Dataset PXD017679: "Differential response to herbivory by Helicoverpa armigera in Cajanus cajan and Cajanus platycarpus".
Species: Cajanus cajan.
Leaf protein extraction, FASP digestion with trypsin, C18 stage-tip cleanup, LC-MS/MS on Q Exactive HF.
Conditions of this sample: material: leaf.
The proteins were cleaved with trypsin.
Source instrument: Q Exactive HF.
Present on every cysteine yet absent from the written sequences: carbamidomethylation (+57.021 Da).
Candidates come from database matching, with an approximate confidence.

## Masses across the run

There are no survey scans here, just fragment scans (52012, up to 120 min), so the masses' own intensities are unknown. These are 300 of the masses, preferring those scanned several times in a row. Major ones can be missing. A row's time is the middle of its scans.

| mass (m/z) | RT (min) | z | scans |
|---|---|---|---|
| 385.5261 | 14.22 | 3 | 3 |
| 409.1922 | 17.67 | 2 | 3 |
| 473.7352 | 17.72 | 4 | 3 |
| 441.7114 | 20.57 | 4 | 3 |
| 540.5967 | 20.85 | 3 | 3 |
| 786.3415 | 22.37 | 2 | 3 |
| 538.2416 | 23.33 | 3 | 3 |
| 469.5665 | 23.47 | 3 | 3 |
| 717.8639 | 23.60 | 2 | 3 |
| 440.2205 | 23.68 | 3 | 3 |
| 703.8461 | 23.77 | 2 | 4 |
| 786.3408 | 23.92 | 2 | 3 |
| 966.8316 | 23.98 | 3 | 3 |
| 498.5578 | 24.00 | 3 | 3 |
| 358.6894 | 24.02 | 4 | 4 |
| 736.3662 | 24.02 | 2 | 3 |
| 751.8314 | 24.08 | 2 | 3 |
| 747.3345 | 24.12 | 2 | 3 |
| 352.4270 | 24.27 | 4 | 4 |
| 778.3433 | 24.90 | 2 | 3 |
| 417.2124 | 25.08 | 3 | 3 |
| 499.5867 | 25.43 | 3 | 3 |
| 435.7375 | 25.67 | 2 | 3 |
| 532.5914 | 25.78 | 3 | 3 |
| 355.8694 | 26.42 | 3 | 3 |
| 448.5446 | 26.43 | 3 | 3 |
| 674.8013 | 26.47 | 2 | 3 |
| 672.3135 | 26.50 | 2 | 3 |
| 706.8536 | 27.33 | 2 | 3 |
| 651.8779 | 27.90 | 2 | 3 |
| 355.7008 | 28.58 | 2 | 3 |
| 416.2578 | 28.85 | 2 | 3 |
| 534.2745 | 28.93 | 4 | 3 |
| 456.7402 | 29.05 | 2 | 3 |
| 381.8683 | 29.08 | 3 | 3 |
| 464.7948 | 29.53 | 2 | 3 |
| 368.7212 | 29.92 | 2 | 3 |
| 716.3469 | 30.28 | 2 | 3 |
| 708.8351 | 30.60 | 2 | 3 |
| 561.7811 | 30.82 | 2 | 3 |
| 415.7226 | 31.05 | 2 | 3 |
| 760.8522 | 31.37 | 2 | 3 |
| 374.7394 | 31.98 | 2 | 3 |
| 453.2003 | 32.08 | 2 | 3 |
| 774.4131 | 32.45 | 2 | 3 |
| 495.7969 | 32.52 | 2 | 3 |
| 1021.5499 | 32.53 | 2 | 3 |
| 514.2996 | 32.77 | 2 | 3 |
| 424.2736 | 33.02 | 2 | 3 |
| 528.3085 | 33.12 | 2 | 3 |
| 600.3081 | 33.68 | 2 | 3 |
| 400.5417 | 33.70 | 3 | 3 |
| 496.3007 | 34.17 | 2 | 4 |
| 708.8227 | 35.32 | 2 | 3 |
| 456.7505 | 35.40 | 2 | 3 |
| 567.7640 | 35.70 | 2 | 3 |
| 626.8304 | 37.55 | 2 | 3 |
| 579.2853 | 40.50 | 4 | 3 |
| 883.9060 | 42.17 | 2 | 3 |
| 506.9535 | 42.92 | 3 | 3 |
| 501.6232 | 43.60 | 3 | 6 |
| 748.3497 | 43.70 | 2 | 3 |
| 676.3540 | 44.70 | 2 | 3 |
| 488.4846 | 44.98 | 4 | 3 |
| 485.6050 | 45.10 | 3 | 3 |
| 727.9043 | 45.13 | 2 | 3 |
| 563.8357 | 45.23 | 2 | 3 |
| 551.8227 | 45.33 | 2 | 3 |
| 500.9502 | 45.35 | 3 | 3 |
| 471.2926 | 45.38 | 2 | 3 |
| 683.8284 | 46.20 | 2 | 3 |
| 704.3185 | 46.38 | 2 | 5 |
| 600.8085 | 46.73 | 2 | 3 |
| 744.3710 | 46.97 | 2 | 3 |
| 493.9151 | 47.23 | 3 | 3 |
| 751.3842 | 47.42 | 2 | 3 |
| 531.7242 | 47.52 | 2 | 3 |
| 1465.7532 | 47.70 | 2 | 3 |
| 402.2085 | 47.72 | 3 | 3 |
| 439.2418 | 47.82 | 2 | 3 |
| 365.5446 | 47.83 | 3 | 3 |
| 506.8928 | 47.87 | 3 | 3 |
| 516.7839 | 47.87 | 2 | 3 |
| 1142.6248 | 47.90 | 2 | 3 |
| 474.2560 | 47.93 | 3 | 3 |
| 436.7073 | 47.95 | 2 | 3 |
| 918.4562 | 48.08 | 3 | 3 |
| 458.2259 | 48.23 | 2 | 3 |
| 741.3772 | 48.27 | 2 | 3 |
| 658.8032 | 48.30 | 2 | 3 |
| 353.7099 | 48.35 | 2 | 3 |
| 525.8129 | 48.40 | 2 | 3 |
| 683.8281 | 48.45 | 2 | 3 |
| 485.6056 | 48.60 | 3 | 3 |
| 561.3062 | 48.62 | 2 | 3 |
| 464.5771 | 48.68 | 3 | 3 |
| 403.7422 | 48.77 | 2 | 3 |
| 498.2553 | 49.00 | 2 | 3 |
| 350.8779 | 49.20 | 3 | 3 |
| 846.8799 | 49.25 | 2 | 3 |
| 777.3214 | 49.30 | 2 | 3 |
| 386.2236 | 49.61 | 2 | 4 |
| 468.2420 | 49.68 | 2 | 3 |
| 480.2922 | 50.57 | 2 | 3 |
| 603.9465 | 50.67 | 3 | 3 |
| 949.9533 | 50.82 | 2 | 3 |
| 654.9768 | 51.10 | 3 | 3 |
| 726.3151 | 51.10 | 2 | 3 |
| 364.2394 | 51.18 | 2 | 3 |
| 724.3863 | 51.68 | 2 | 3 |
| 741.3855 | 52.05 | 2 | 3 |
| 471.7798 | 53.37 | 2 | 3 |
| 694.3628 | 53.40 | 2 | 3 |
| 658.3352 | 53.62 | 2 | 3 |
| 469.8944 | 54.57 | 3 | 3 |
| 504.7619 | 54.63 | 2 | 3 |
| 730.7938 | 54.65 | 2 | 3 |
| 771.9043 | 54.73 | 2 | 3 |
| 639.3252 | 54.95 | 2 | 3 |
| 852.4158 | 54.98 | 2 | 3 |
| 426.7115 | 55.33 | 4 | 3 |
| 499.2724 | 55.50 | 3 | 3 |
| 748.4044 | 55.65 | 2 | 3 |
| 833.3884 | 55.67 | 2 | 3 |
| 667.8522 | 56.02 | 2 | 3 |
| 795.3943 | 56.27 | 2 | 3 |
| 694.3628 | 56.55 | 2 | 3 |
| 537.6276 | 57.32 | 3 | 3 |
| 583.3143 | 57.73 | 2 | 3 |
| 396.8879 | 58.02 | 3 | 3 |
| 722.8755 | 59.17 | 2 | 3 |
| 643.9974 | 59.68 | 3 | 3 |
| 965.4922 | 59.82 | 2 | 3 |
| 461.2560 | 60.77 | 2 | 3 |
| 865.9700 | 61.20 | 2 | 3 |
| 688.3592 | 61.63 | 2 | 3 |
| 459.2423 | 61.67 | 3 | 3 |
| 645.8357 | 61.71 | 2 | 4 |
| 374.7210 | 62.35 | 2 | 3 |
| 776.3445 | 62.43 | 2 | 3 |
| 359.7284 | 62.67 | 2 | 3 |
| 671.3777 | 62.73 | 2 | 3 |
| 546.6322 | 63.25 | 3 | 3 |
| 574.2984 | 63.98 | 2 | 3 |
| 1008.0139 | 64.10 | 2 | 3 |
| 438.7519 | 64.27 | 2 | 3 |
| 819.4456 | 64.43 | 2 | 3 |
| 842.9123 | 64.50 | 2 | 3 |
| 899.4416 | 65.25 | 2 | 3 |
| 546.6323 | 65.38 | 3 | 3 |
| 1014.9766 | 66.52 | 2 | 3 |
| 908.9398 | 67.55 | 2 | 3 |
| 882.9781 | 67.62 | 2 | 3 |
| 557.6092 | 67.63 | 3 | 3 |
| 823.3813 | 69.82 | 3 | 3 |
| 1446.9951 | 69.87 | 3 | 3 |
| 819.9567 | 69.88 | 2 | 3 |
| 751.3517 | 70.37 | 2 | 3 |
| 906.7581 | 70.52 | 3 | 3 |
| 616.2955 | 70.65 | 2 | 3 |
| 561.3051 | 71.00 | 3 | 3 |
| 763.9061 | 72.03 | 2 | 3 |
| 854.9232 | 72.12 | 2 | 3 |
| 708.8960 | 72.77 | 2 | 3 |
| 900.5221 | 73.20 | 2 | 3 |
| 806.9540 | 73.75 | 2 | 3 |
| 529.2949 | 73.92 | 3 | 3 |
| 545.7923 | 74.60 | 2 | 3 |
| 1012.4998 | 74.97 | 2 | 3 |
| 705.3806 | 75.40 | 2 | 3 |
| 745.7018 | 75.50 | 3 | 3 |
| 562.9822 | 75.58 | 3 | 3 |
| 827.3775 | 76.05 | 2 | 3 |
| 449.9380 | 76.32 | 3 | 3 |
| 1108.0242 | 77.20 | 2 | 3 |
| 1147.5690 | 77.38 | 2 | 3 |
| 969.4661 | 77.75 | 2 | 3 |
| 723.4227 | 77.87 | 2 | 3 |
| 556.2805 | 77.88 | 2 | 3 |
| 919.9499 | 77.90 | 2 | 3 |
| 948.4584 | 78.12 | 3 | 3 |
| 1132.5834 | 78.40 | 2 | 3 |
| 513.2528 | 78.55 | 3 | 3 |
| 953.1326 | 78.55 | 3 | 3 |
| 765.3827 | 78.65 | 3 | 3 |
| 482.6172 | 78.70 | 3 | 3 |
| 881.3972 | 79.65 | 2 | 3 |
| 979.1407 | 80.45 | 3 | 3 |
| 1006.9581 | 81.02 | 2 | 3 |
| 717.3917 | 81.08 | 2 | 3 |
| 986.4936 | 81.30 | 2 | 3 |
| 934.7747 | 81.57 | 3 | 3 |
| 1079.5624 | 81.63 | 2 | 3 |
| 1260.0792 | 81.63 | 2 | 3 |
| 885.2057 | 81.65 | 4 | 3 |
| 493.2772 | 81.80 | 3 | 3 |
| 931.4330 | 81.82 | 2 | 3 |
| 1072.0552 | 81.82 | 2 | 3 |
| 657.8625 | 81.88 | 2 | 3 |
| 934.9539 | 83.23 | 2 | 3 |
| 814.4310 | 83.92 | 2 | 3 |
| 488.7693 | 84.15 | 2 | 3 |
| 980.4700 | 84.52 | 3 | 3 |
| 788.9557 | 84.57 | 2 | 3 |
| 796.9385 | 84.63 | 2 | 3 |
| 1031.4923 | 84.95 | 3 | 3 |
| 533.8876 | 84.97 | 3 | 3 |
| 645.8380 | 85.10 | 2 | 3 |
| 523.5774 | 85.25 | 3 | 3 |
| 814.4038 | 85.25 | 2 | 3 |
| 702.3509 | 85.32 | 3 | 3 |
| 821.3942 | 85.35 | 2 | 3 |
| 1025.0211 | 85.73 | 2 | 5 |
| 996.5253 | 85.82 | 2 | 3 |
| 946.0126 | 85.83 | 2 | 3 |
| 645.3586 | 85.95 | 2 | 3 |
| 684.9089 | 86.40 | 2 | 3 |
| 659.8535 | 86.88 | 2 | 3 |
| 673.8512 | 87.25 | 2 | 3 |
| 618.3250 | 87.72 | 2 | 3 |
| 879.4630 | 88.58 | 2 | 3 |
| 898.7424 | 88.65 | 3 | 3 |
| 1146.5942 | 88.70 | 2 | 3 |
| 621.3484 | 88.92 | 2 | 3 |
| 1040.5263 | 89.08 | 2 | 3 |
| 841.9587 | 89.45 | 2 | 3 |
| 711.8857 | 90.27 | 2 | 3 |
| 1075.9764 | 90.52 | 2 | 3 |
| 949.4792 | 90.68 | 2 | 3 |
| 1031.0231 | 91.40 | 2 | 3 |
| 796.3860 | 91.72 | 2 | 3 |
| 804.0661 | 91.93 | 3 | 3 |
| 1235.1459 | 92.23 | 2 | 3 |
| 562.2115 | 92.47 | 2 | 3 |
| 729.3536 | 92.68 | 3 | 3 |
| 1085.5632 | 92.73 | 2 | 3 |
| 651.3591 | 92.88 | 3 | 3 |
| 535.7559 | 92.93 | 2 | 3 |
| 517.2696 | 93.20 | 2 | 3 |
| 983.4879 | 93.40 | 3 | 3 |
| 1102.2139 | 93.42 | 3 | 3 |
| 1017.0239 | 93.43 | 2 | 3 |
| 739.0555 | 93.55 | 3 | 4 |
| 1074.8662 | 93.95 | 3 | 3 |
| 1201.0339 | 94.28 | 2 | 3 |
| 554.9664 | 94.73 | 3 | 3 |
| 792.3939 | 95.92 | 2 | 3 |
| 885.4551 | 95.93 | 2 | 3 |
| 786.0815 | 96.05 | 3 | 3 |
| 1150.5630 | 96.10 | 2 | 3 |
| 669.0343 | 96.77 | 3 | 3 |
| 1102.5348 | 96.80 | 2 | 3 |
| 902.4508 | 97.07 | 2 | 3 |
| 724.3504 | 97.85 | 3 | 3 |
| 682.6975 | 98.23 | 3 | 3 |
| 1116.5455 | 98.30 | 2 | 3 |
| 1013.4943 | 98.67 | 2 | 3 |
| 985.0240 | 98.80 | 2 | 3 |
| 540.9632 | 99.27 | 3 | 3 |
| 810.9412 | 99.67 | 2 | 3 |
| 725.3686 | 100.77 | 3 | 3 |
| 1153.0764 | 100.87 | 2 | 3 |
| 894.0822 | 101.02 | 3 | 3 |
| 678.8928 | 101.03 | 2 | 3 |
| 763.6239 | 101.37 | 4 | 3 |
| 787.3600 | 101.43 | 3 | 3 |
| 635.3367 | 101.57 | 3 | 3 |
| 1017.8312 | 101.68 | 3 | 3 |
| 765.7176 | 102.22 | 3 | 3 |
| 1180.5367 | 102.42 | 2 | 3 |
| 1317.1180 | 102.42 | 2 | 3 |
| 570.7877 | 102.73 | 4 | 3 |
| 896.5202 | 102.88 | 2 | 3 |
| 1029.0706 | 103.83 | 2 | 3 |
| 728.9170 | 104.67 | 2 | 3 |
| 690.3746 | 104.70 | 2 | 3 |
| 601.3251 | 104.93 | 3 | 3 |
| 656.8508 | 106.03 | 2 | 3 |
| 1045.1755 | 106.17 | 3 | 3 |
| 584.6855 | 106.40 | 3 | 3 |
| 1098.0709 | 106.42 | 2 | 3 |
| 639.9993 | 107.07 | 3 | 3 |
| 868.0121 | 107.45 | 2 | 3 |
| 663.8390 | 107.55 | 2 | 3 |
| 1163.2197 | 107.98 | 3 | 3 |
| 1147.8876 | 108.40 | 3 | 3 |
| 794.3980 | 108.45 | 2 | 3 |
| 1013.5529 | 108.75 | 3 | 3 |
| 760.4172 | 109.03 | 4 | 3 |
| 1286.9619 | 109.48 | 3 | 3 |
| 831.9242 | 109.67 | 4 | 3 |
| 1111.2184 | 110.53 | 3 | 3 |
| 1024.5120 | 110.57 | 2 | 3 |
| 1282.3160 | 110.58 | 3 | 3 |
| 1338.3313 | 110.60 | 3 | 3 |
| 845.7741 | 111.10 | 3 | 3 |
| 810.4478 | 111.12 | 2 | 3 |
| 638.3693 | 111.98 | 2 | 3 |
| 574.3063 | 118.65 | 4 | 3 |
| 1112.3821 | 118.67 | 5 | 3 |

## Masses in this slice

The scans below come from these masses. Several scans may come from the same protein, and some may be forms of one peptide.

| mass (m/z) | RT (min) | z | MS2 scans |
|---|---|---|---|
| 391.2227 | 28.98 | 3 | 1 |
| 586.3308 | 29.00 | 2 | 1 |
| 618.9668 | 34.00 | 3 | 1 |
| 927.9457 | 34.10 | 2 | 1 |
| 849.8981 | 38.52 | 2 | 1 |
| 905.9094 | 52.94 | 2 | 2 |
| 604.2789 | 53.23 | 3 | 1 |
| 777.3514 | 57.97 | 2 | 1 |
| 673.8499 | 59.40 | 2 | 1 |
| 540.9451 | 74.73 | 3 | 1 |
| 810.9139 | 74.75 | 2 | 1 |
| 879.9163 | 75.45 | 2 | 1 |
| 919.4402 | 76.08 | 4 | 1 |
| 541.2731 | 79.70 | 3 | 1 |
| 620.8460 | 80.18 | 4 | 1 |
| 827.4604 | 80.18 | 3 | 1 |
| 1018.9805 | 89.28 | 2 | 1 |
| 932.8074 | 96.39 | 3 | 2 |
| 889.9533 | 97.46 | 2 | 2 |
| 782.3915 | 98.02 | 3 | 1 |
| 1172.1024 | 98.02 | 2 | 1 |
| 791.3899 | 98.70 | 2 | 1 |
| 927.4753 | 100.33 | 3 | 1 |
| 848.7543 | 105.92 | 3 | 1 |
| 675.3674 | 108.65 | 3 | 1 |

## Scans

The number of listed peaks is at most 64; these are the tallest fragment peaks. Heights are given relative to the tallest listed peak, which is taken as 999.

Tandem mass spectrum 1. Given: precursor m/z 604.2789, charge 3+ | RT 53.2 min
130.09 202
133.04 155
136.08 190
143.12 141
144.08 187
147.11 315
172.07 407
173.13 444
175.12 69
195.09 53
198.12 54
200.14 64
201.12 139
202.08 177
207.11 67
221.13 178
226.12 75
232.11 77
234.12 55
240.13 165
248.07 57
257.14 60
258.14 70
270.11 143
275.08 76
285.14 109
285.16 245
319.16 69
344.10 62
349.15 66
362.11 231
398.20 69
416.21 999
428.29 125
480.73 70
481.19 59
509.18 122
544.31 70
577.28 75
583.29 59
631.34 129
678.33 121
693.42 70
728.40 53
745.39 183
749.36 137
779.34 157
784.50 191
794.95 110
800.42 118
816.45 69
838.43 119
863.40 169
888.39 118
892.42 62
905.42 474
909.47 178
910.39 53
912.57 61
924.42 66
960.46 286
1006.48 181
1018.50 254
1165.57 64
Explained peaks:
y1: 147.11
y3: 319.16
y4: 416.21
y5: 544.31
y6: 631.34
y7: 745.39
y8: 905.42
y9: 1018.50
y10: 1165.57
y10++: 583.29
b2: 172.07
b3: 285.16
y1-NH3: 130.09
y4-H2O: 398.20
a2: 144.08
int SN: 202.08
int CS: 248.07
int PGD: 270.11
int CN: 275.08
int CSN-H2O: 344.10
int SNF: 349.15
int CSN: 362.11
int CSNF: 509.18
imm. C(cam): 133.04
Rank 1: NGICSNFLCNSKPGDK
Confidence in the match: 0.99
Source protein: Ferredoxin--NADP reductase, chloroplastic (KK1_017031, A0A151T642)
Apparently also in the isolation window: TFPNATECLR, 2+, precursor 604.79. Ions: y1 175.12, y5 678.33, y6 749.36, y7 863.40, y8 960.46

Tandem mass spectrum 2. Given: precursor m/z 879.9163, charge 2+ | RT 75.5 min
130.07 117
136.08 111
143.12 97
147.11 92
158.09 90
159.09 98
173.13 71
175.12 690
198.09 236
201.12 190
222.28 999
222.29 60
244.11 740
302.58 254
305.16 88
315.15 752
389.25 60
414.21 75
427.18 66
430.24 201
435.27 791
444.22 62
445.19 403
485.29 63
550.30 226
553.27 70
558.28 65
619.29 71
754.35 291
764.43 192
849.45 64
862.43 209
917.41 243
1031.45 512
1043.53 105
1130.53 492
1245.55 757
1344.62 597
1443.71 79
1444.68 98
Explained peaks:
y1: 175.12
y5: 553.27
y8: 754.35
y9: 917.41
y10: 1031.45
y11: 1130.53
y12: 1245.55
y13: 1344.62
b2: 244.11
b3: 315.15
b4: 414.21
y1-NH3: 158.09
imm. Y: 136.08
imm. W: 159.09
Rank 1: GWAVVDVNYGGSTGYGR with an M+1 precursor
Confidence in the match: 0.99
Source protein: Dipeptidyl peptidase family member 6 (KK1_025962, A0A151SBT8)

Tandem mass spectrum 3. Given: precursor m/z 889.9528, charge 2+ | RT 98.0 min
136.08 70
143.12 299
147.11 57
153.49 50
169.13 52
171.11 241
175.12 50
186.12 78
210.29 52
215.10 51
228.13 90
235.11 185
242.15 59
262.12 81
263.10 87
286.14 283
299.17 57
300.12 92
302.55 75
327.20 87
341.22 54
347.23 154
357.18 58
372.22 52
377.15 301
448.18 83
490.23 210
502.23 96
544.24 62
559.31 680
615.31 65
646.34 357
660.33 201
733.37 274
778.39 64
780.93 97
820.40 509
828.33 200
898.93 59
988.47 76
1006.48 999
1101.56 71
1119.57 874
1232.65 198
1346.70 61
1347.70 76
Explained peaks:
y1: 147.11
y3: 347.23
y5: 559.31
y6: 646.34
y7: 733.37
y8: 820.40
y9: 1006.48
y10: 1119.57
y11: 1232.65
y12: 1346.70
b2: 171.11
b3: 286.14
b6: 660.33
y9-H2O: 988.47
y10-H2O: 1101.56
a2: 143.12
int VD: 215.10
int NI: 228.13
int DF-CO: 235.11
int FN: 262.12
int DF: 263.10
int SPD: 300.12
int NII: 341.22
int DFN: 377.15
int WSSS: 448.18
int DFNI: 490.23
y12 isotope: 1347.70
Rank 1: AVDFNIIWSSSPDSLK
Confidence in the match: 0.99
Source protein: Dipeptidyl peptidase family member 6 (KK1_025962, A0A151SBT8)

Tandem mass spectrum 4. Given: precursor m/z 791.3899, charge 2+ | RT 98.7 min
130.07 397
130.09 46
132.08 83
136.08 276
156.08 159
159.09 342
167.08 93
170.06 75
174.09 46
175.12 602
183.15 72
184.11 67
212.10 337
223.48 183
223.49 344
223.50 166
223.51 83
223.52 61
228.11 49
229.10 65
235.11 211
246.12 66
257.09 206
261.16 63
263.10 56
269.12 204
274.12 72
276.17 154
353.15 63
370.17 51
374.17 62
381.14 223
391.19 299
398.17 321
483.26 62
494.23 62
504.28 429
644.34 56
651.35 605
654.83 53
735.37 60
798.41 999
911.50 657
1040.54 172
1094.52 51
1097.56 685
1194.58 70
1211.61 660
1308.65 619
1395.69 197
Explained peaks:
y1: 175.12
y3: 391.19
y4: 504.28
y5: 651.35
y6: 798.41
y7: 911.50
y8: 1040.54
y9: 1097.56
y10: 1211.61
y11: 1308.65
y11++: 654.83
y12: 1395.69
b2: 274.12
y3-NH3: 374.17
y10-NH3: 1194.58
a2: 246.12
int PN-CO: 184.11
int PN: 212.10
int LF: 261.16
int PNG: 269.12
int PNGE: 398.17
imm. W: 159.09
Rank 1: WSPNGELFFITDR
Confidence in the match: 0.99
Source protein: Dipeptidyl peptidase family member 6 (KK1_025962, A0A151SBT8)

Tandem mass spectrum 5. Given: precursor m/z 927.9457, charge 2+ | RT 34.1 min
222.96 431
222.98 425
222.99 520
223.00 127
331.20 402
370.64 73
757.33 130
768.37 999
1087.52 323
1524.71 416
Explained peaks:
y3: 331.20
y10: 1087.52
b6: 768.37
b13: 1524.71
Rank 1: RAVYYDPETGKEDPSK
Confidence in the match: 0.60
Other possibilities: none of these (confidence 0.40)
Source protein: Ferredoxin--NADP reductase, chloroplastic (KK1_017031, A0A151T642), if the peptide is right

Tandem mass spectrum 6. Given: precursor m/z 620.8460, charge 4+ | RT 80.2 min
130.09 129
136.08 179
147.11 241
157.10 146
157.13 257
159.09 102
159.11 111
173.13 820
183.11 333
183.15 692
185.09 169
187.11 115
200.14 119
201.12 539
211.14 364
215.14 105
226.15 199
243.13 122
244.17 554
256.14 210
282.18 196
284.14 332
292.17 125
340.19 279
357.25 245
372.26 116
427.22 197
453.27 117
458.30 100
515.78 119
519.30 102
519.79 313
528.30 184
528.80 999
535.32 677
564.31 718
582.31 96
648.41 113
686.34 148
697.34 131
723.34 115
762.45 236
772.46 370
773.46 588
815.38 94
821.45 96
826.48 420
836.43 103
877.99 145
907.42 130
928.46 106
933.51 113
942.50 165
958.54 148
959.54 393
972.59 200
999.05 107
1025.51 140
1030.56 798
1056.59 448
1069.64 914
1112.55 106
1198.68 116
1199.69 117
Explained peaks:
y1: 147.11
y2: 244.17
y3: 372.26
y4: 535.32
y5: 648.41
y6: 762.45
y8: 972.59
y9: 1069.64
y10: 1198.68
y14++: 821.45
y15++: 877.99
y16++: 942.50
y17++: 999.05
b2: 201.12
y1-NH3: 130.09
y2-H2O: 226.15
y16-H2O++: 933.51
b2-H2O: 183.11
b3-H2O: 282.18
a2: 173.13
int PLE: 340.19
int SPLE: 427.22
int PLEL: 453.27
int NLYK: 519.30
int PLELE: 582.31
int PLELED: 697.34
imm. Y: 136.08
y10 isotope: 1199.69
Rank 1: VTVSPLELEDAKEPPLNLYKPK
Confidence in the match: 0.99
Source protein: Ferredoxin--NADP reductase, chloroplastic (KK1_017031, A0A151T642)

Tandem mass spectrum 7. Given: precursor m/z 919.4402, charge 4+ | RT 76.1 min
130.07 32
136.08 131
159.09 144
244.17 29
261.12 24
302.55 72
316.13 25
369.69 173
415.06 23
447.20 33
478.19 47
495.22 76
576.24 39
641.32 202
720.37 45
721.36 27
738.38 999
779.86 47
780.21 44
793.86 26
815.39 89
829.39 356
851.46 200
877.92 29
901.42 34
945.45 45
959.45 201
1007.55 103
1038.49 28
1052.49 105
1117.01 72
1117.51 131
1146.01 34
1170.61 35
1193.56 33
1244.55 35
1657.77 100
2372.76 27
Explained peaks:
y2: 244.17
y6: 641.32
y7: 738.38
y7++: 369.69
y8: 851.46
y10: 1007.55
y11: 1170.61
b11: 1193.56
b15++: 779.86
b16: 1657.77
b16++: 829.39
b17++: 877.92
b18++: 959.45
b19++: 1052.49
b20++: 1117.01
y7-H2O: 720.37
b23-NH3++: 1244.55
int PY: 261.12
int WE: 316.13
int PYW: 447.20
int PPGEN: 495.22
int PYWE: 576.24
imm. Y: 136.08
imm. W: 159.09
b20++ isotope: 1117.51
Rank 1: APGETCHIVIDHGGNVPYWEGQSYGVIPPGENPK
Confidence in the match: 0.90
Source protein: Ferredoxin--NADP reductase, chloroplastic (KK1_017031, A0A151T642)

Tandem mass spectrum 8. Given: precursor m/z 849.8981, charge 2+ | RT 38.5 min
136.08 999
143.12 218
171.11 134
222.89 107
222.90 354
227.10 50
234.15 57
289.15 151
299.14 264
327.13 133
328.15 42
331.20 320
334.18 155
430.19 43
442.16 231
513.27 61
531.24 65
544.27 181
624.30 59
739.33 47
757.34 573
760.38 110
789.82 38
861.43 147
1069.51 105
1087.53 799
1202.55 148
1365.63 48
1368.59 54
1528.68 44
Explained peaks:
y2: 234.15
y3: 331.20
y7: 760.38
y8: 861.43
y10: 1087.53
y10++: 544.27
y11: 1202.55
y12: 1365.63
y13: 1528.68
b2: 171.11
b3: 334.18
b12: 1368.59
y10-H2O: 1069.51
a2: 143.12
int PE: 227.10
int YY-CO: 299.14
int YY: 327.13
int PET: 328.15
int GKED: 430.19
int YYD: 442.16
int PETGK: 513.27
imm. Y: 136.08
Rank 1: AVYYDPETGKEDPSK
Confidence in the match: 0.99
Source protein: Ferredoxin--NADP reductase, chloroplastic (KK1_017031, A0A151T642)

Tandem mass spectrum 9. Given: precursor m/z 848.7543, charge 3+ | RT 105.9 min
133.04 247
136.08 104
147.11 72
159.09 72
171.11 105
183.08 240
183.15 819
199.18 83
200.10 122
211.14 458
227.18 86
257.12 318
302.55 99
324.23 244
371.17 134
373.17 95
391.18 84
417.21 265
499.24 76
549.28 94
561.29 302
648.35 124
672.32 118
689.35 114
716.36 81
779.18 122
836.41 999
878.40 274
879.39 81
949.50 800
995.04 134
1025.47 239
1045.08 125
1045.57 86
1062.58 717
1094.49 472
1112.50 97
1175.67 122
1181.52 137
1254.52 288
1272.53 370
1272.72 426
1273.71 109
Explained peaks:
y1: 147.11
y3: 391.18
y5: 561.29
y6: 689.35
y7: 836.41
y8: 949.50
y9: 1062.58
y10: 1175.67
y11: 1272.72
b5: 549.28
b6: 648.35
b8: 878.40
b9: 1025.47
b10: 1112.50
b11: 1272.53
y3-H2O: 373.17
y6-NH3: 672.32
y9-NH3: 1045.57
b10-H2O: 1094.49
b11-H2O: 1254.52
int GL: 171.11
int PI-CO: 183.15
int II-CO: 199.18
int PI: 211.14
int II: 227.18
int PII: 324.23
int CPI: 371.17
imm. C(cam): 133.04
Rank 1: SPINHVDDFSCPIIIFQGLEDK
Confidence in the match: 0.99
Source protein: Dipeptidyl peptidase family member 6 (KK1_025962, A0A151SBT8)

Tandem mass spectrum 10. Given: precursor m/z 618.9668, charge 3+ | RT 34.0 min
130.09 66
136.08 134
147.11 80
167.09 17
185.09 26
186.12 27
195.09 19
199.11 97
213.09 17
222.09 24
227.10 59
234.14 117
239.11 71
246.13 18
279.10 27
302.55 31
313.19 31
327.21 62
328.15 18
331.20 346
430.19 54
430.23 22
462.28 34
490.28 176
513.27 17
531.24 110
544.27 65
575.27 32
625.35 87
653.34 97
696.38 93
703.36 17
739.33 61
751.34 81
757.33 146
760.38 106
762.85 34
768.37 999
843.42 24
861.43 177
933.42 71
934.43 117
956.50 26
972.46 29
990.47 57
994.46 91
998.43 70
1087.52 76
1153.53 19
Compared with scan 8, the neutral mass is about 156.10 Da heavier. Recurring here: scan 8's y2, y3, y7, y8, y10 and y10++. Moved by the same mass: that scan's b2 to 327.21 (b3 here), b3 to 490.28 (b4 here).
Explained peaks:
y1: 147.11
y2: 234.14
y3: 331.20
y5: 575.27
y6: 703.36
y7: 760.38
y8: 861.43
y9: 990.47
y10: 1087.52
y10++: 544.27
b3: 327.21
b4: 490.28
b5: 653.34
b6: 768.37
b8: 994.46
b13++: 762.85
y1-NH3: 130.09
y3-H2O: 313.19
y8-H2O: 843.42
y9-H2O: 972.46
b6-NH3: 751.34
a4: 462.28
a5: 625.35
int PS: 185.09
int GK: 186.12
int PE-CO: 199.11
int DP: 213.09
int PE: 227.10
int YD: 279.10
int PET: 328.15
int GKED: 430.19
int PETGK: 513.27
imm. Y: 136.08
Rank 1: RAVYYDPETGKEDPSK
Confidence in the match: 0.99
Source protein: Ferredoxin--NADP reductase, chloroplastic (KK1_017031, A0A151T642)

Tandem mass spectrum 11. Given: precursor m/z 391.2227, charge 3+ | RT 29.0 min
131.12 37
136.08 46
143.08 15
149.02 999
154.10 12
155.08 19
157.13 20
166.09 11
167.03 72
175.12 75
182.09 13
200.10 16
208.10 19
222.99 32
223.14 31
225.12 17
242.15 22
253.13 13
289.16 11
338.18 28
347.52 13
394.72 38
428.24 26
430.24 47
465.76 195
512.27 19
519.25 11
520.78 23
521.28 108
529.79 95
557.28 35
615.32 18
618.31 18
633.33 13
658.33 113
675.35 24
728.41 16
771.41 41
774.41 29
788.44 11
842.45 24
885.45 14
Explained peaks:
y1: 175.12
y3++: 223.14
y5: 675.35
y5++: 338.18
y6: 788.44
y6++: 394.72
y7++: 430.24
y8++: 465.76
y9++: 529.79
b2: 242.15
y3-NH3: 428.24
y4-NH3: 557.28
y5-NH3: 658.33
y6-NH3: 771.41
y7-NH3: 842.45
y9-H2O++: 520.78
y9-NH3++: 521.28
b2-NH3: 225.12
Rank 1: IQAALTENRR
Confidence in the match: 0.99
Source protein: UPF0480 protein At4g32130 family (KK1_009411, A0A151TT28)

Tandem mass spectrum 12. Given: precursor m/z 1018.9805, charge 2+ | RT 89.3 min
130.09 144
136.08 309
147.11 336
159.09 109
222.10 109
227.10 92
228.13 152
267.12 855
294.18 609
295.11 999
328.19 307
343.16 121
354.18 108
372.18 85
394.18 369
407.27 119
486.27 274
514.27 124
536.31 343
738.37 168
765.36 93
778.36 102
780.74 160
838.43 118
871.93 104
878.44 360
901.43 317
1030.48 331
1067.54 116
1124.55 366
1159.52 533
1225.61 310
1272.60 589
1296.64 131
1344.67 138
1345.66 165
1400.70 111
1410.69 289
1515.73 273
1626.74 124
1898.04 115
Explained peaks:
y1: 147.11
y2: 294.18
y3: 407.27
y4: 536.31
y6: 738.37
y7: 901.43
y8: 1030.48
y9: 1159.52
y10: 1272.60
y11: 1400.70
y12: 1515.73
y14++: 871.93
b2: 295.11
b3: 394.18
b6: 765.36
b7: 878.44
y1-NH3: 130.09
y13-NH3: 1626.74
a2: 267.12
int VQ: 228.13
int VQD: 343.16
int IEE: 372.18
imm. Y: 136.08
Rank 1: MYVQDKIEEYSDEIFK
Confidence in the match: 0.99
Source protein: Ferredoxin--NADP reductase, chloroplastic (KK1_017031, A0A151T642)

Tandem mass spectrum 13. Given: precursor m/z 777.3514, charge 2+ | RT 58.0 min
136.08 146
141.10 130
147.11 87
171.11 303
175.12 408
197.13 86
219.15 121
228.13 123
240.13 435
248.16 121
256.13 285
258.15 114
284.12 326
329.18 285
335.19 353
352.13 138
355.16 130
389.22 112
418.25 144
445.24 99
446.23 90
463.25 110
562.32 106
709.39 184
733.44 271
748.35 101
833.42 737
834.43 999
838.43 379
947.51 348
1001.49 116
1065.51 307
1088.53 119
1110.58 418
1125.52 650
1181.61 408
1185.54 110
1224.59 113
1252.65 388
Explained peaks:
y1: 147.11
y2: 248.16
y3: 335.19
y4: 463.25
y5: 562.32
y6: 709.39
y7: 838.43
y8: 1001.49
y9: 1088.53
b3: 352.13
y4-H2O: 445.24
y4-NH3: 446.23
y10-NH3: 1185.54
imm. Y: 136.08
Rank 1: FGM(+15.99)NSYEFVQSTK
Confidence in the match: 0.99
Source protein: Dipeptidyl peptidase family member 6 (KK1_025962, A0A151SBT8)

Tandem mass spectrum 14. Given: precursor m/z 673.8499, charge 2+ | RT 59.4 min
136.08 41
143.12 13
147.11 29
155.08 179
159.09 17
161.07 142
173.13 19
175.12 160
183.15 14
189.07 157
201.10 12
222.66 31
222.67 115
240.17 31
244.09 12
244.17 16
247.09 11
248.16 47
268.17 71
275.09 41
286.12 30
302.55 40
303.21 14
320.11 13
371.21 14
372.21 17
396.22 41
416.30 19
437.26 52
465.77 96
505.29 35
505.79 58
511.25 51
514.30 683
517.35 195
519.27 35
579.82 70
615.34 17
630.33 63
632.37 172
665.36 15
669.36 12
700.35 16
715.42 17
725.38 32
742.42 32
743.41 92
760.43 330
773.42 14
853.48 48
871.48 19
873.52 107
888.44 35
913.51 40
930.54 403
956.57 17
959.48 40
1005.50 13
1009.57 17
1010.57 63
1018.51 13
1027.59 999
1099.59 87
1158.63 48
Explained peaks:
y1: 175.12
y2: 303.21
y3: 416.30
y4: 517.35
y5: 632.37
y6: 760.43
y7: 873.52
y7++: 437.26
y8: 930.54
y8++: 465.77
y9: 1027.59
y9++: 514.30
y10: 1158.63
y10++: 579.82
b2: 189.07
b3: 320.11
y5-NH3: 615.34
y6-H2O: 742.42
y6-NH3: 743.41
y6-NH3++: 372.21
y8-NH3: 913.51
y9-H2O: 1009.57
y9-NH3: 1010.57
y9-H2O++: 505.29
y9-NH3++: 505.79
a2: 161.07
int PG: 155.08
int QD: 244.09
int PGI: 268.17
int MPG: 286.12
int PGIQ: 396.22
int PGIQD: 511.25
Rank 1: GMMPGIQDTLKR
Confidence in the match: 0.99
Source protein: Ferredoxin--NADP reductase, chloroplastic (KK1_017031, A0A151T642)

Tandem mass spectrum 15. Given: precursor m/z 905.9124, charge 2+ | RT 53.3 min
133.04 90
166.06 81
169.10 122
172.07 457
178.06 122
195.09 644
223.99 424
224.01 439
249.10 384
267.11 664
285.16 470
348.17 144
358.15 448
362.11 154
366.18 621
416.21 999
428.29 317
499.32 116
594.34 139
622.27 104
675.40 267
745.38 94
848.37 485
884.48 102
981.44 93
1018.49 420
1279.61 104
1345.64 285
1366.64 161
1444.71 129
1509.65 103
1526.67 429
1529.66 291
The same neutral mass as scan 1, in a different charge state and at about the same time. Recurring here: scan 1's b2, b3, y4, y7 and y9.
Explained peaks:
y4: 416.21
y7: 745.38
y9: 1018.49
y11: 1279.61
y12: 1366.64
y13: 1526.67
b2: 172.07
b3: 285.16
y13-NH3: 1509.65
int CSN: 362.11
imm. C(cam): 133.04
Rank 1: NGICSNFLCNSKPGDK
Confidence in the match: 0.90
Source protein: Ferredoxin--NADP reductase, chloroplastic (KK1_017031, A0A151T642)

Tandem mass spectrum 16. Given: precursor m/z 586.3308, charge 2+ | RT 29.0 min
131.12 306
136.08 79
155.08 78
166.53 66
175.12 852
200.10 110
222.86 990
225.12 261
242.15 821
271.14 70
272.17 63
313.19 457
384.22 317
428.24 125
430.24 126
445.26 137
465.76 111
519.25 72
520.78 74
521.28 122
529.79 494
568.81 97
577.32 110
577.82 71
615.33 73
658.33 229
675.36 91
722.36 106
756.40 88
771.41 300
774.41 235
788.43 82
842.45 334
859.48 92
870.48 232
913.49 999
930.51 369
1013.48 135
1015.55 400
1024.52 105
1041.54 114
Same neutral mass as scan 11, in a different charge state and at about the same time. Shared peaks include scan 11's b2, y1, y5, y6, y7++, y8++ and y9++.
Explained peaks:
y1: 175.12
y3: 445.26
y5: 675.36
y6: 788.43
y7: 859.48
y7++: 430.24
y8: 930.51
y8++: 465.76
y9++: 529.79
b2: 242.15
b3: 313.19
b4: 384.22
y3-NH3: 428.24
y5-NH3: 658.33
y6-NH3: 771.41
y7-NH3: 842.45
y8-NH3: 913.49
y9-NH3: 1041.54
y9-H2O++: 520.78
y9-NH3++: 521.28
b2-NH3: 225.12
precursor-H2O++: 577.32
precursor-NH3++: 577.82
int QA: 200.10
int QAA: 271.14
Rank 1: IQAALTENRR
Confidence in the match: 0.99
Source protein: UPF0480 protein At4g32130 family (KK1_009411, A0A151TT28)

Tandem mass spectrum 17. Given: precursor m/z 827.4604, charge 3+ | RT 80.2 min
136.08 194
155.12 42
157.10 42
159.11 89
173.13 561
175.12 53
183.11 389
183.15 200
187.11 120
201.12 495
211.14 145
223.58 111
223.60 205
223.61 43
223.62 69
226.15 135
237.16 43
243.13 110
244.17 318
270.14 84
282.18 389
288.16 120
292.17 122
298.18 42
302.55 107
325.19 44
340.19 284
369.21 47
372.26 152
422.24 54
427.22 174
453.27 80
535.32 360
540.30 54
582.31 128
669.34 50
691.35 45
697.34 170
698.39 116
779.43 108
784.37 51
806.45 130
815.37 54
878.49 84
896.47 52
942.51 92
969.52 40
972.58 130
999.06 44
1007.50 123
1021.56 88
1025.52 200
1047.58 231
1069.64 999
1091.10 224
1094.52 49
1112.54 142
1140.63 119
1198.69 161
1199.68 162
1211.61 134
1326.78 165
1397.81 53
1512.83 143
The same neutral mass as scan 6, at another charge and at about the same time. The peaks in common include that scan's y2, y3, y4, y8, y9, y10, y16++ and y17++.
Explained peaks:
y2: 244.17
y3: 372.26
y4: 535.32
y8: 972.58
y9: 1069.64
y10: 1198.69
y11: 1326.78
y12: 1397.81
y13: 1512.83
y16++: 942.51
y17++: 999.06
y18++: 1047.58
y19++: 1091.10
y20++: 1140.63
b2: 201.12
y2-H2O: 226.15
b2-H2O: 183.11
b3-H2O: 282.18
b4-H2O: 369.21
a2: 173.13
int VS-CO: 159.11
int PL-CO: 183.15
int VS: 187.11
int PL: 211.14
int LE: 243.13
int TVS-H2O: 270.14
int TVS: 288.16
int YK: 292.17
int SPL: 298.18
int PLN: 325.19
int PLE: 340.19
int PPLN: 422.24
int SPLE: 427.22
int PLEL: 453.27
int PLELE: 582.31
int PLELED: 697.34
int PPLNLY: 698.39
imm. Y: 136.08
y10 isotope: 1199.68
Rank 1: VTVSPLELEDAKEPPLNLYKPK
Confidence in the match: 0.99
Source protein: Ferredoxin--NADP reductase, chloroplastic (KK1_017031, A0A151T642)

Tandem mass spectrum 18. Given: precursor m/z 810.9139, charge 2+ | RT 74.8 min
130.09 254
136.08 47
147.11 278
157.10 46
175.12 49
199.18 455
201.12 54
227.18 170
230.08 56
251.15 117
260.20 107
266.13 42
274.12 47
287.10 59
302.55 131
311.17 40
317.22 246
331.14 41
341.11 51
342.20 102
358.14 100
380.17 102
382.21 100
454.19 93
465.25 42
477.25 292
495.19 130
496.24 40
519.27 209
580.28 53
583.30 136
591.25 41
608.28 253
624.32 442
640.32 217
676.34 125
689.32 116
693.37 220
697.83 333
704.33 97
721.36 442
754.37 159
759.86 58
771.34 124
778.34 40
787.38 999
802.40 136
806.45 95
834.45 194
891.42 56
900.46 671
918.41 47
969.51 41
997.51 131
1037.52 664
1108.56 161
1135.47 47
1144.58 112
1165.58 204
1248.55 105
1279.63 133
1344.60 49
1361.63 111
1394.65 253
Explained peaks:
y1: 147.11
y2: 260.20
y3: 317.22
y4: 477.25
y5: 624.32
y6: 787.38
y7: 900.46
y8: 1037.52
y8++: 519.27
y9: 1108.56
y10: 1165.58
y10++: 583.30
y11: 1279.63
y11++: 640.32
y12: 1394.65
y12++: 697.83
y13++: 754.37
b2: 227.18
b3: 342.20
b7: 721.36
b8: 834.45
b9: 997.51
b10: 1144.58
b12: 1361.63
y1-NH3: 130.09
y12-NH3++: 689.32
b5-NH3: 496.24
b7-NH3: 704.33
b12-NH3: 1344.60
a2: 199.18
a7: 693.37
a8: 806.45
a9: 969.51
precursor-NH3++: 802.40
int DN: 230.08
int HI: 251.15
int GAH: 266.13
int DNG: 287.10
int CGL: 331.14
int DNGA: 358.14
int NGAH: 380.17
imm. Y: 136.08
Rank 1: LLDNGAHIYFCGLK
Confidence in the match: 0.99
Source protein: Ferredoxin--NADP reductase, chloroplastic (KK1_017031, A0A151T642)

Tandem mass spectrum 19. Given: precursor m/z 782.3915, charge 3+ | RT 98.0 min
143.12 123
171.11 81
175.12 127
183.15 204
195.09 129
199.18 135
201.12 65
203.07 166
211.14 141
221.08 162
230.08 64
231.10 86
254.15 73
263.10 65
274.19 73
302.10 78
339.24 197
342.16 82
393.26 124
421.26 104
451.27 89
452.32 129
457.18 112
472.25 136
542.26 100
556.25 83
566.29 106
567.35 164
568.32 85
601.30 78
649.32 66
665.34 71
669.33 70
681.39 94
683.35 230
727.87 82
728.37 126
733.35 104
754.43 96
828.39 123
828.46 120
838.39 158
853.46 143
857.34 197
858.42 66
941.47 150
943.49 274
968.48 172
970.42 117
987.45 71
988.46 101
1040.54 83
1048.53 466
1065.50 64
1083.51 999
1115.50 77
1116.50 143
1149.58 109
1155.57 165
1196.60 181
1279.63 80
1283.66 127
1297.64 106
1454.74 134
Explained peaks:
y2: 221.08
y7: 838.39
y9: 1048.53
y10: 1149.58
b4: 421.26
b5: 568.32
b6: 683.35
b8: 853.46
b9: 968.48
b10: 1083.51
b10++: 542.26
b11: 1196.60
b12: 1297.64
b12++: 649.32
y2-H2O: 203.07
y10-H2O++: 566.29
b6-H2O: 665.34
b10-H2O: 1065.50
b12-H2O: 1279.63
a2: 199.18
a4: 393.26
int IG-CO: 143.12
int IG: 171.11
int PI-CO: 183.15
int GH: 195.09
int PI: 211.14
int DN: 230.08
int FD: 263.10
int ADD: 302.10
int PIK: 339.24
int GHF: 342.16
int PIKI: 452.32
int GHFD: 457.18
int PIKID: 567.35
int PIKIDN: 681.39
Rank 1: LIGHFDVADDITPIKIDNFDS
Confidence in the match: 0.99
Source protein: Dipeptidyl peptidase family member 6 (KK1_025962, A0A151SBT8)
Apparently also in the isolation window: SKGDGDYELVKDVIFDDYLR, 3+, precursor 783.05. Ions: y1 175.12, y3 451.27, y6 828.39, y7 941.47, y8 1040.54, y9 1155.57, y10 1283.66

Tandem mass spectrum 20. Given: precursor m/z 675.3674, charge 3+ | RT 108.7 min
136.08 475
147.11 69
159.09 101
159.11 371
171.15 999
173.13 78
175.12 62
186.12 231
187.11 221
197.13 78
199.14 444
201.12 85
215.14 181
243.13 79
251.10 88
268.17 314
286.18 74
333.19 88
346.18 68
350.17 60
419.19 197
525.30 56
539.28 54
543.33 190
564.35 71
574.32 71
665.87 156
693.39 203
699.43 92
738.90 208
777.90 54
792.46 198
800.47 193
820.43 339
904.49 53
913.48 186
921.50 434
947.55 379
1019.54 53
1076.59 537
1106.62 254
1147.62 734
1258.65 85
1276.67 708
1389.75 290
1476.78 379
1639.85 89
Explained peaks:
y1: 147.11
y2: 333.19
y4: 543.33
y5: 699.43
y6: 800.47
y7: 947.55
y8: 1076.59
y9: 1147.62
y9++: 574.32
y10: 1276.67
y11: 1389.75
y12: 1476.78
y12++: 738.90
y13: 1639.85
y13++: 820.43
y15++: 913.48
b2: 199.14
b3: 286.18
y10-H2O: 1258.65
b3-H2O: 268.17
a2: 171.15
int VS-CO: 159.11
int SL-CO: 173.13
int VS: 187.11
int SL: 201.12
int LE-CO: 215.14
int LE: 243.13
int YS: 251.10
int SVY: 350.17
imm. Y: 136.08
imm. W: 159.09
Rank 1: VVSVYSLEAEFTRPLWK
Confidence in the match: 0.99
Source protein: Dipeptidyl peptidase family member 6 (KK1_025962, A0A151SBT8)

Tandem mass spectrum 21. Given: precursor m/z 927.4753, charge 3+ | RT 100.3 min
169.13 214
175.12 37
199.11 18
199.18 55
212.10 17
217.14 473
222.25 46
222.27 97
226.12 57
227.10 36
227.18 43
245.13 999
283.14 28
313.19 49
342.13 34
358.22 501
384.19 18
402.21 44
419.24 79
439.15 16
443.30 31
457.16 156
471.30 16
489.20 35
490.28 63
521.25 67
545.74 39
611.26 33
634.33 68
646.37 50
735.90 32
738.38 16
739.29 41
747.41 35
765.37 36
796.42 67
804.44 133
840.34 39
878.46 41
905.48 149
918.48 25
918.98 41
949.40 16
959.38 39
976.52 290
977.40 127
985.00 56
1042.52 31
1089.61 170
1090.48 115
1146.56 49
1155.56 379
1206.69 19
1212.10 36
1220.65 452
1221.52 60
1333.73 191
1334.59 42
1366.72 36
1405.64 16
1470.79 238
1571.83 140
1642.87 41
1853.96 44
Explained peaks:
y1: 175.12
y3: 419.24
y4: 490.28
y6: 646.37
y7: 747.41
y8: 804.44
y9: 905.48
y10: 976.52
y11: 1089.61
y12: 1220.65
y13: 1333.73
y14: 1470.79
y14++: 735.90
y15: 1571.83
y16: 1642.87
y18: 1853.96
y19++: 985.00
y20++: 1042.52
y22++: 1155.56
y23++: 1212.10
b2: 245.13
b3: 358.22
b4: 471.30
y3-NH3: 402.21
y18-H2O++: 918.48
y18-NH3++: 918.98
y22-H2O++: 1146.56
a2: 217.14
a4: 443.30
int PE-CO: 199.11
int LL-CO: 199.18
int PN: 212.10
int PE: 227.10
int LL: 227.18
int PNA: 283.14
int PED: 342.13
int PNAT: 384.19
int PEDD: 457.16
int PNATH: 521.25
int PNATHI: 634.33
Rank 1: IMLLPEDDPNATHIMIATGTGVAPFR
Confidence in the match: 0.99
Source protein: Ferredoxin--NADP reductase, chloroplastic (KK1_017031, A0A151T642)

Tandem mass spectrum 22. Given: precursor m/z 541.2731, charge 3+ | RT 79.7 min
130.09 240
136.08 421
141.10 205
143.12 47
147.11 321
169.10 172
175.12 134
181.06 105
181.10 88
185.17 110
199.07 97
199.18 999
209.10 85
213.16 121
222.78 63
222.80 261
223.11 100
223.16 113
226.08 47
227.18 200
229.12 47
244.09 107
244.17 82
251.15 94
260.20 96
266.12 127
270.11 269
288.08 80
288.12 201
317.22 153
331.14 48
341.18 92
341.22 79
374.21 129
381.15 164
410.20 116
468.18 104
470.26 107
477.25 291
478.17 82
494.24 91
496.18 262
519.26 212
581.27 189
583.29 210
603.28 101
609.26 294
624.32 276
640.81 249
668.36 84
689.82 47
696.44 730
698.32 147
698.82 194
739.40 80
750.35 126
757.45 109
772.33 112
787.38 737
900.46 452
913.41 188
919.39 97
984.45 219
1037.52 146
Against scan 18, the neutral mass is about 0.98 Da heavier. Recurring here: that scan's y3, y4, y5, y6, y7, y8, y8++ and y10++. Shifted by that mass, divided by the ion's charge: that scan's y11++ to 640.81, y12++ to 698.32.
Explained peaks:
y1: 147.11
y2: 260.20
y3: 317.22
y4: 477.25
y5: 624.32
y6: 787.38
y7: 900.46
y8: 1037.52
y8++: 519.26
y10++: 583.29
y11++: 640.81
y12++: 698.32
b2: 227.18
y1-NH3: 130.09
y12-NH3++: 689.82
a2: 199.18
int AH: 209.10
int HI-CO: 223.16
int LD: 229.12
int N(+0.98)GA: 244.09
int HI: 251.15
int GAH: 266.12
int DN(+0.98)G: 288.08
int CGL: 331.14
int N(+0.98)GAH: 381.15
imm. Y: 136.08
y12++ isotope: 698.82
Rank 1: LLDN(+0.98)GAHIYFCGLK
Confidence in the match: 0.99
Source protein: Ferredoxin--NADP reductase, chloroplastic (KK1_017031, A0A151T642)

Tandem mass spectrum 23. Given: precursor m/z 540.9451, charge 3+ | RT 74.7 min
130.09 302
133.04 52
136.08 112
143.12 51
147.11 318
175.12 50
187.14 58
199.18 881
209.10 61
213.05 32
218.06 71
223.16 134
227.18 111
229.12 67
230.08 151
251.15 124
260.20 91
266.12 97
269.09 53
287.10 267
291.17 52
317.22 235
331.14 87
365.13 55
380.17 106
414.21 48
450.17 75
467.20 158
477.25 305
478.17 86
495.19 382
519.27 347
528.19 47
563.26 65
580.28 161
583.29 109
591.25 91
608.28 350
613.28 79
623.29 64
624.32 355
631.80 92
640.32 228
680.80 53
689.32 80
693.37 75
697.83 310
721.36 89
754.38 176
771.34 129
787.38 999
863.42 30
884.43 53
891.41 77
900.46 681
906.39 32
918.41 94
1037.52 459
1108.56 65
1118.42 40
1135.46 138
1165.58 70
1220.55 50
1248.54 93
The same neutral mass as scan 18, at another charge and at about the same time. Shared peaks include that scan's y8, y8++, y9, y10, y10++, y11++, y12++ and y13++.
Explained peaks:
y1: 147.11
y2: 260.20
y3: 317.22
y4: 477.25
y5: 624.32
y6: 787.38
y7: 900.46
y8: 1037.52
y8++: 519.27
y9: 1108.56
y10: 1165.58
y10++: 583.29
y11++: 640.32
y12++: 697.83
y13++: 754.38
b2: 227.18
b7: 721.36
y1-NH3: 130.09
y11-NH3++: 631.80
y12-NH3++: 689.32
a2: 199.18
a7: 693.37
int AH: 209.10
int CG: 218.06
int HI-CO: 223.16
int LD: 229.12
int DN: 230.08
int HI: 251.15
int GAH: 266.12
int DNG: 287.10
int CGL: 331.14
int FCG: 365.13
int NGAH: 380.17
int HIY: 414.21
int YFCG: 528.19
imm. C(cam): 133.04
imm. Y: 136.08
Rank 1: LLDNGAHIYFCGLK
Confidence in the match: 0.99
Source protein: Ferredoxin--NADP reductase, chloroplastic (KK1_017031, A0A151T642)

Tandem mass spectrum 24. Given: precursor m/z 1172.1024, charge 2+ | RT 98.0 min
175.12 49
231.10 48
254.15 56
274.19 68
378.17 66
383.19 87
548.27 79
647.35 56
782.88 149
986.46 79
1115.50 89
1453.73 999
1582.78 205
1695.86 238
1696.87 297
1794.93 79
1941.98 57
Explained peaks:
y1: 175.12
y2: 274.19
y7: 986.46
y8: 1115.50
y11: 1453.73
y12: 1582.78
y13: 1695.86
y14: 1794.93
y15: 1941.98
b5: 548.27
b6: 647.35
b3-H2O: 254.15
b4-H2O: 383.19
int TE: 231.10
int TEF: 378.17
y13 isotope: 1696.87
Rank 1: GLTEFVLEPLKEEQYYEVR with an M+1 precursor
Confidence in the match: 0.99
Source protein: UPF0480 protein At4g32130 family (KK1_009411, A0A151TT28)

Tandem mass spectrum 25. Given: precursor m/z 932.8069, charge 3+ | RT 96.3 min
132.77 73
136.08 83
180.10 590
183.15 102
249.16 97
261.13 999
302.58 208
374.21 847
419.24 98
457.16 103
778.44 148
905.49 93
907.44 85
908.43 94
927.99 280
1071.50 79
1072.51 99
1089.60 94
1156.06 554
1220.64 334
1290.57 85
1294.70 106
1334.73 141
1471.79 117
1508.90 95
Relative to scan 21, this peptide measures about 15.99 Da heavier. Recurring here: that scan's y3, y9, y11 and y12. Shifted by that mass: that scan's b2 to 261.13, b3 to 374.21.
Explained peaks:
y3: 419.24
y9: 905.49
y11: 1089.60
y12: 1220.64
b2: 261.13
b3: 374.21
int PEDD: 457.16
Rank 1: IM(+15.99)LLPEDDPNATHIMIATGTGVAPFR
Confidence in the match: 0.60
Other possibilities: none of these (confidence 0.40)
Source protein: Ferredoxin--NADP reductase, chloroplastic (KK1_017031, A0A151T642), if the peptide is right

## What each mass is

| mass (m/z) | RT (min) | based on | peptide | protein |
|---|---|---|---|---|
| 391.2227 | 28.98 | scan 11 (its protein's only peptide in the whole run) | IQAALTENRR | UPF0480 protein At4g32130 family (A0A151TT28) (rests on one peptide) |
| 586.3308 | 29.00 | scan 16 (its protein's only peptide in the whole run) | IQAALTENRR | UPF0480 protein At4g32130 family (A0A151TT28) (rests on one peptide) |
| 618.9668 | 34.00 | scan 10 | RAVYYDPETGKEDPSK | Ferredoxin--NADP reductase, chloroplastic (A0A151T642) |
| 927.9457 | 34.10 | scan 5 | RAVYYDPETGKEDPSK (uncertain) | Ferredoxin--NADP reductase, chloroplastic (A0A151T642), if the peptide is right |
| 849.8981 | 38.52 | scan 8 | AVYYDPETGKEDPSK | Ferredoxin--NADP reductase, chloroplastic (A0A151T642) |
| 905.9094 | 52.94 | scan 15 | NGICSNFLCNSKPGDK | Ferredoxin--NADP reductase, chloroplastic (A0A151T642) |
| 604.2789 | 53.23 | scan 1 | NGICSNFLCNSKPGDK | Ferredoxin--NADP reductase, chloroplastic (A0A151T642) |
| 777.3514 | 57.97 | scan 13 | FGM(+15.99)NSYEFVQSTK | Dipeptidyl peptidase family member 6 (A0A151SBT8) |
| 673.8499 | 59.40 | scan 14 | GMMPGIQDTLKR | Ferredoxin--NADP reductase, chloroplastic (A0A151T642) |
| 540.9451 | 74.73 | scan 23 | LLDNGAHIYFCGLK | Ferredoxin--NADP reductase, chloroplastic (A0A151T642) |
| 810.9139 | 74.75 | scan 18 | LLDNGAHIYFCGLK | Ferredoxin--NADP reductase, chloroplastic (A0A151T642) |
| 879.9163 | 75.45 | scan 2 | GWAVVDVNYGGSTGYGR with an M+1 precursor | Dipeptidyl peptidase family member 6 (A0A151SBT8) |
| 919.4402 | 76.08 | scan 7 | APGETCHIVIDHGGNVPYWEGQSYGVIPPGENPK | Ferredoxin--NADP reductase, chloroplastic (A0A151T642) |
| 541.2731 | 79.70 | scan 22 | LLDN(+0.98)GAHIYFCGLK | Ferredoxin--NADP reductase, chloroplastic (A0A151T642) |
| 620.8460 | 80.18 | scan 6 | VTVSPLELEDAKEPPLNLYKPK | Ferredoxin--NADP reductase, chloroplastic (A0A151T642) |
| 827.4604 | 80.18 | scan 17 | VTVSPLELEDAKEPPLNLYKPK | Ferredoxin--NADP reductase, chloroplastic (A0A151T642) |
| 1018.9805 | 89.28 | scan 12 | MYVQDKIEEYSDEIFK | Ferredoxin--NADP reductase, chloroplastic (A0A151T642) |
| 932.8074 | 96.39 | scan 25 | IM(+15.99)LLPEDDPNATHIMIATGTGVAPFR (uncertain) | Ferredoxin--NADP reductase, chloroplastic (A0A151T642), if the peptide is right |
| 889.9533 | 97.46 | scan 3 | AVDFNIIWSSSPDSLK | Dipeptidyl peptidase family member 6 (A0A151SBT8) |
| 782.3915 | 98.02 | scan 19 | LIGHFDVADDITPIKIDNFDS | Dipeptidyl peptidase family member 6 (A0A151SBT8) |
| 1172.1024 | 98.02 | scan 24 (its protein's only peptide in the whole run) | GLTEFVLEPLKEEQYYEVR with an M+1 precursor | UPF0480 protein At4g32130 family (A0A151TT28) (rests on one peptide) |
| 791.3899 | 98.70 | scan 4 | WSPNGELFFITDR | Dipeptidyl peptidase family member 6 (A0A151SBT8) |
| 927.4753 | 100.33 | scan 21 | IMLLPEDDPNATHIMIATGTGVAPFR | Ferredoxin--NADP reductase, chloroplastic (A0A151T642) |
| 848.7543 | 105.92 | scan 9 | SPINHVDDFSCPIIIFQGLEDK | Dipeptidyl peptidase family member 6 (A0A151SBT8) |
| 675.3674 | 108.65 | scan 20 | VVSVYSLEAEFTRPLWK | Dipeptidyl peptidase family member 6 (A0A151SBT8) |

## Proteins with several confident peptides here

- Scans 1, 6, 7, 8, 10, 12, 14, 15, 17, 18, 21, 22 and 23: 9 peptides of Ferredoxin--NADP reductase, chloroplastic (KK1_017031, A0A151T642). These scans cover residues 63-84, 102-135, 168-199, 209-234 and 301-342 of its 369 residues. Scans 5 and 25 may belong here too.
- Scans 2, 3, 4, 9, 13, 19 and 20: 7 peptides of Dipeptidyl peptidase family member 6 (KK1_025962, A0A151SBT8). These scans cover residues 209-221, 238-267, 339-354, 425-441, 542-563 and 616-636 of its 636 residues.
- Scans 11, 16 and 24: 2 peptides of UPF0480 protein At4g32130 family (KK1_009411, A0A151TT28). These scans cover residues 116-144 of its 209 residues.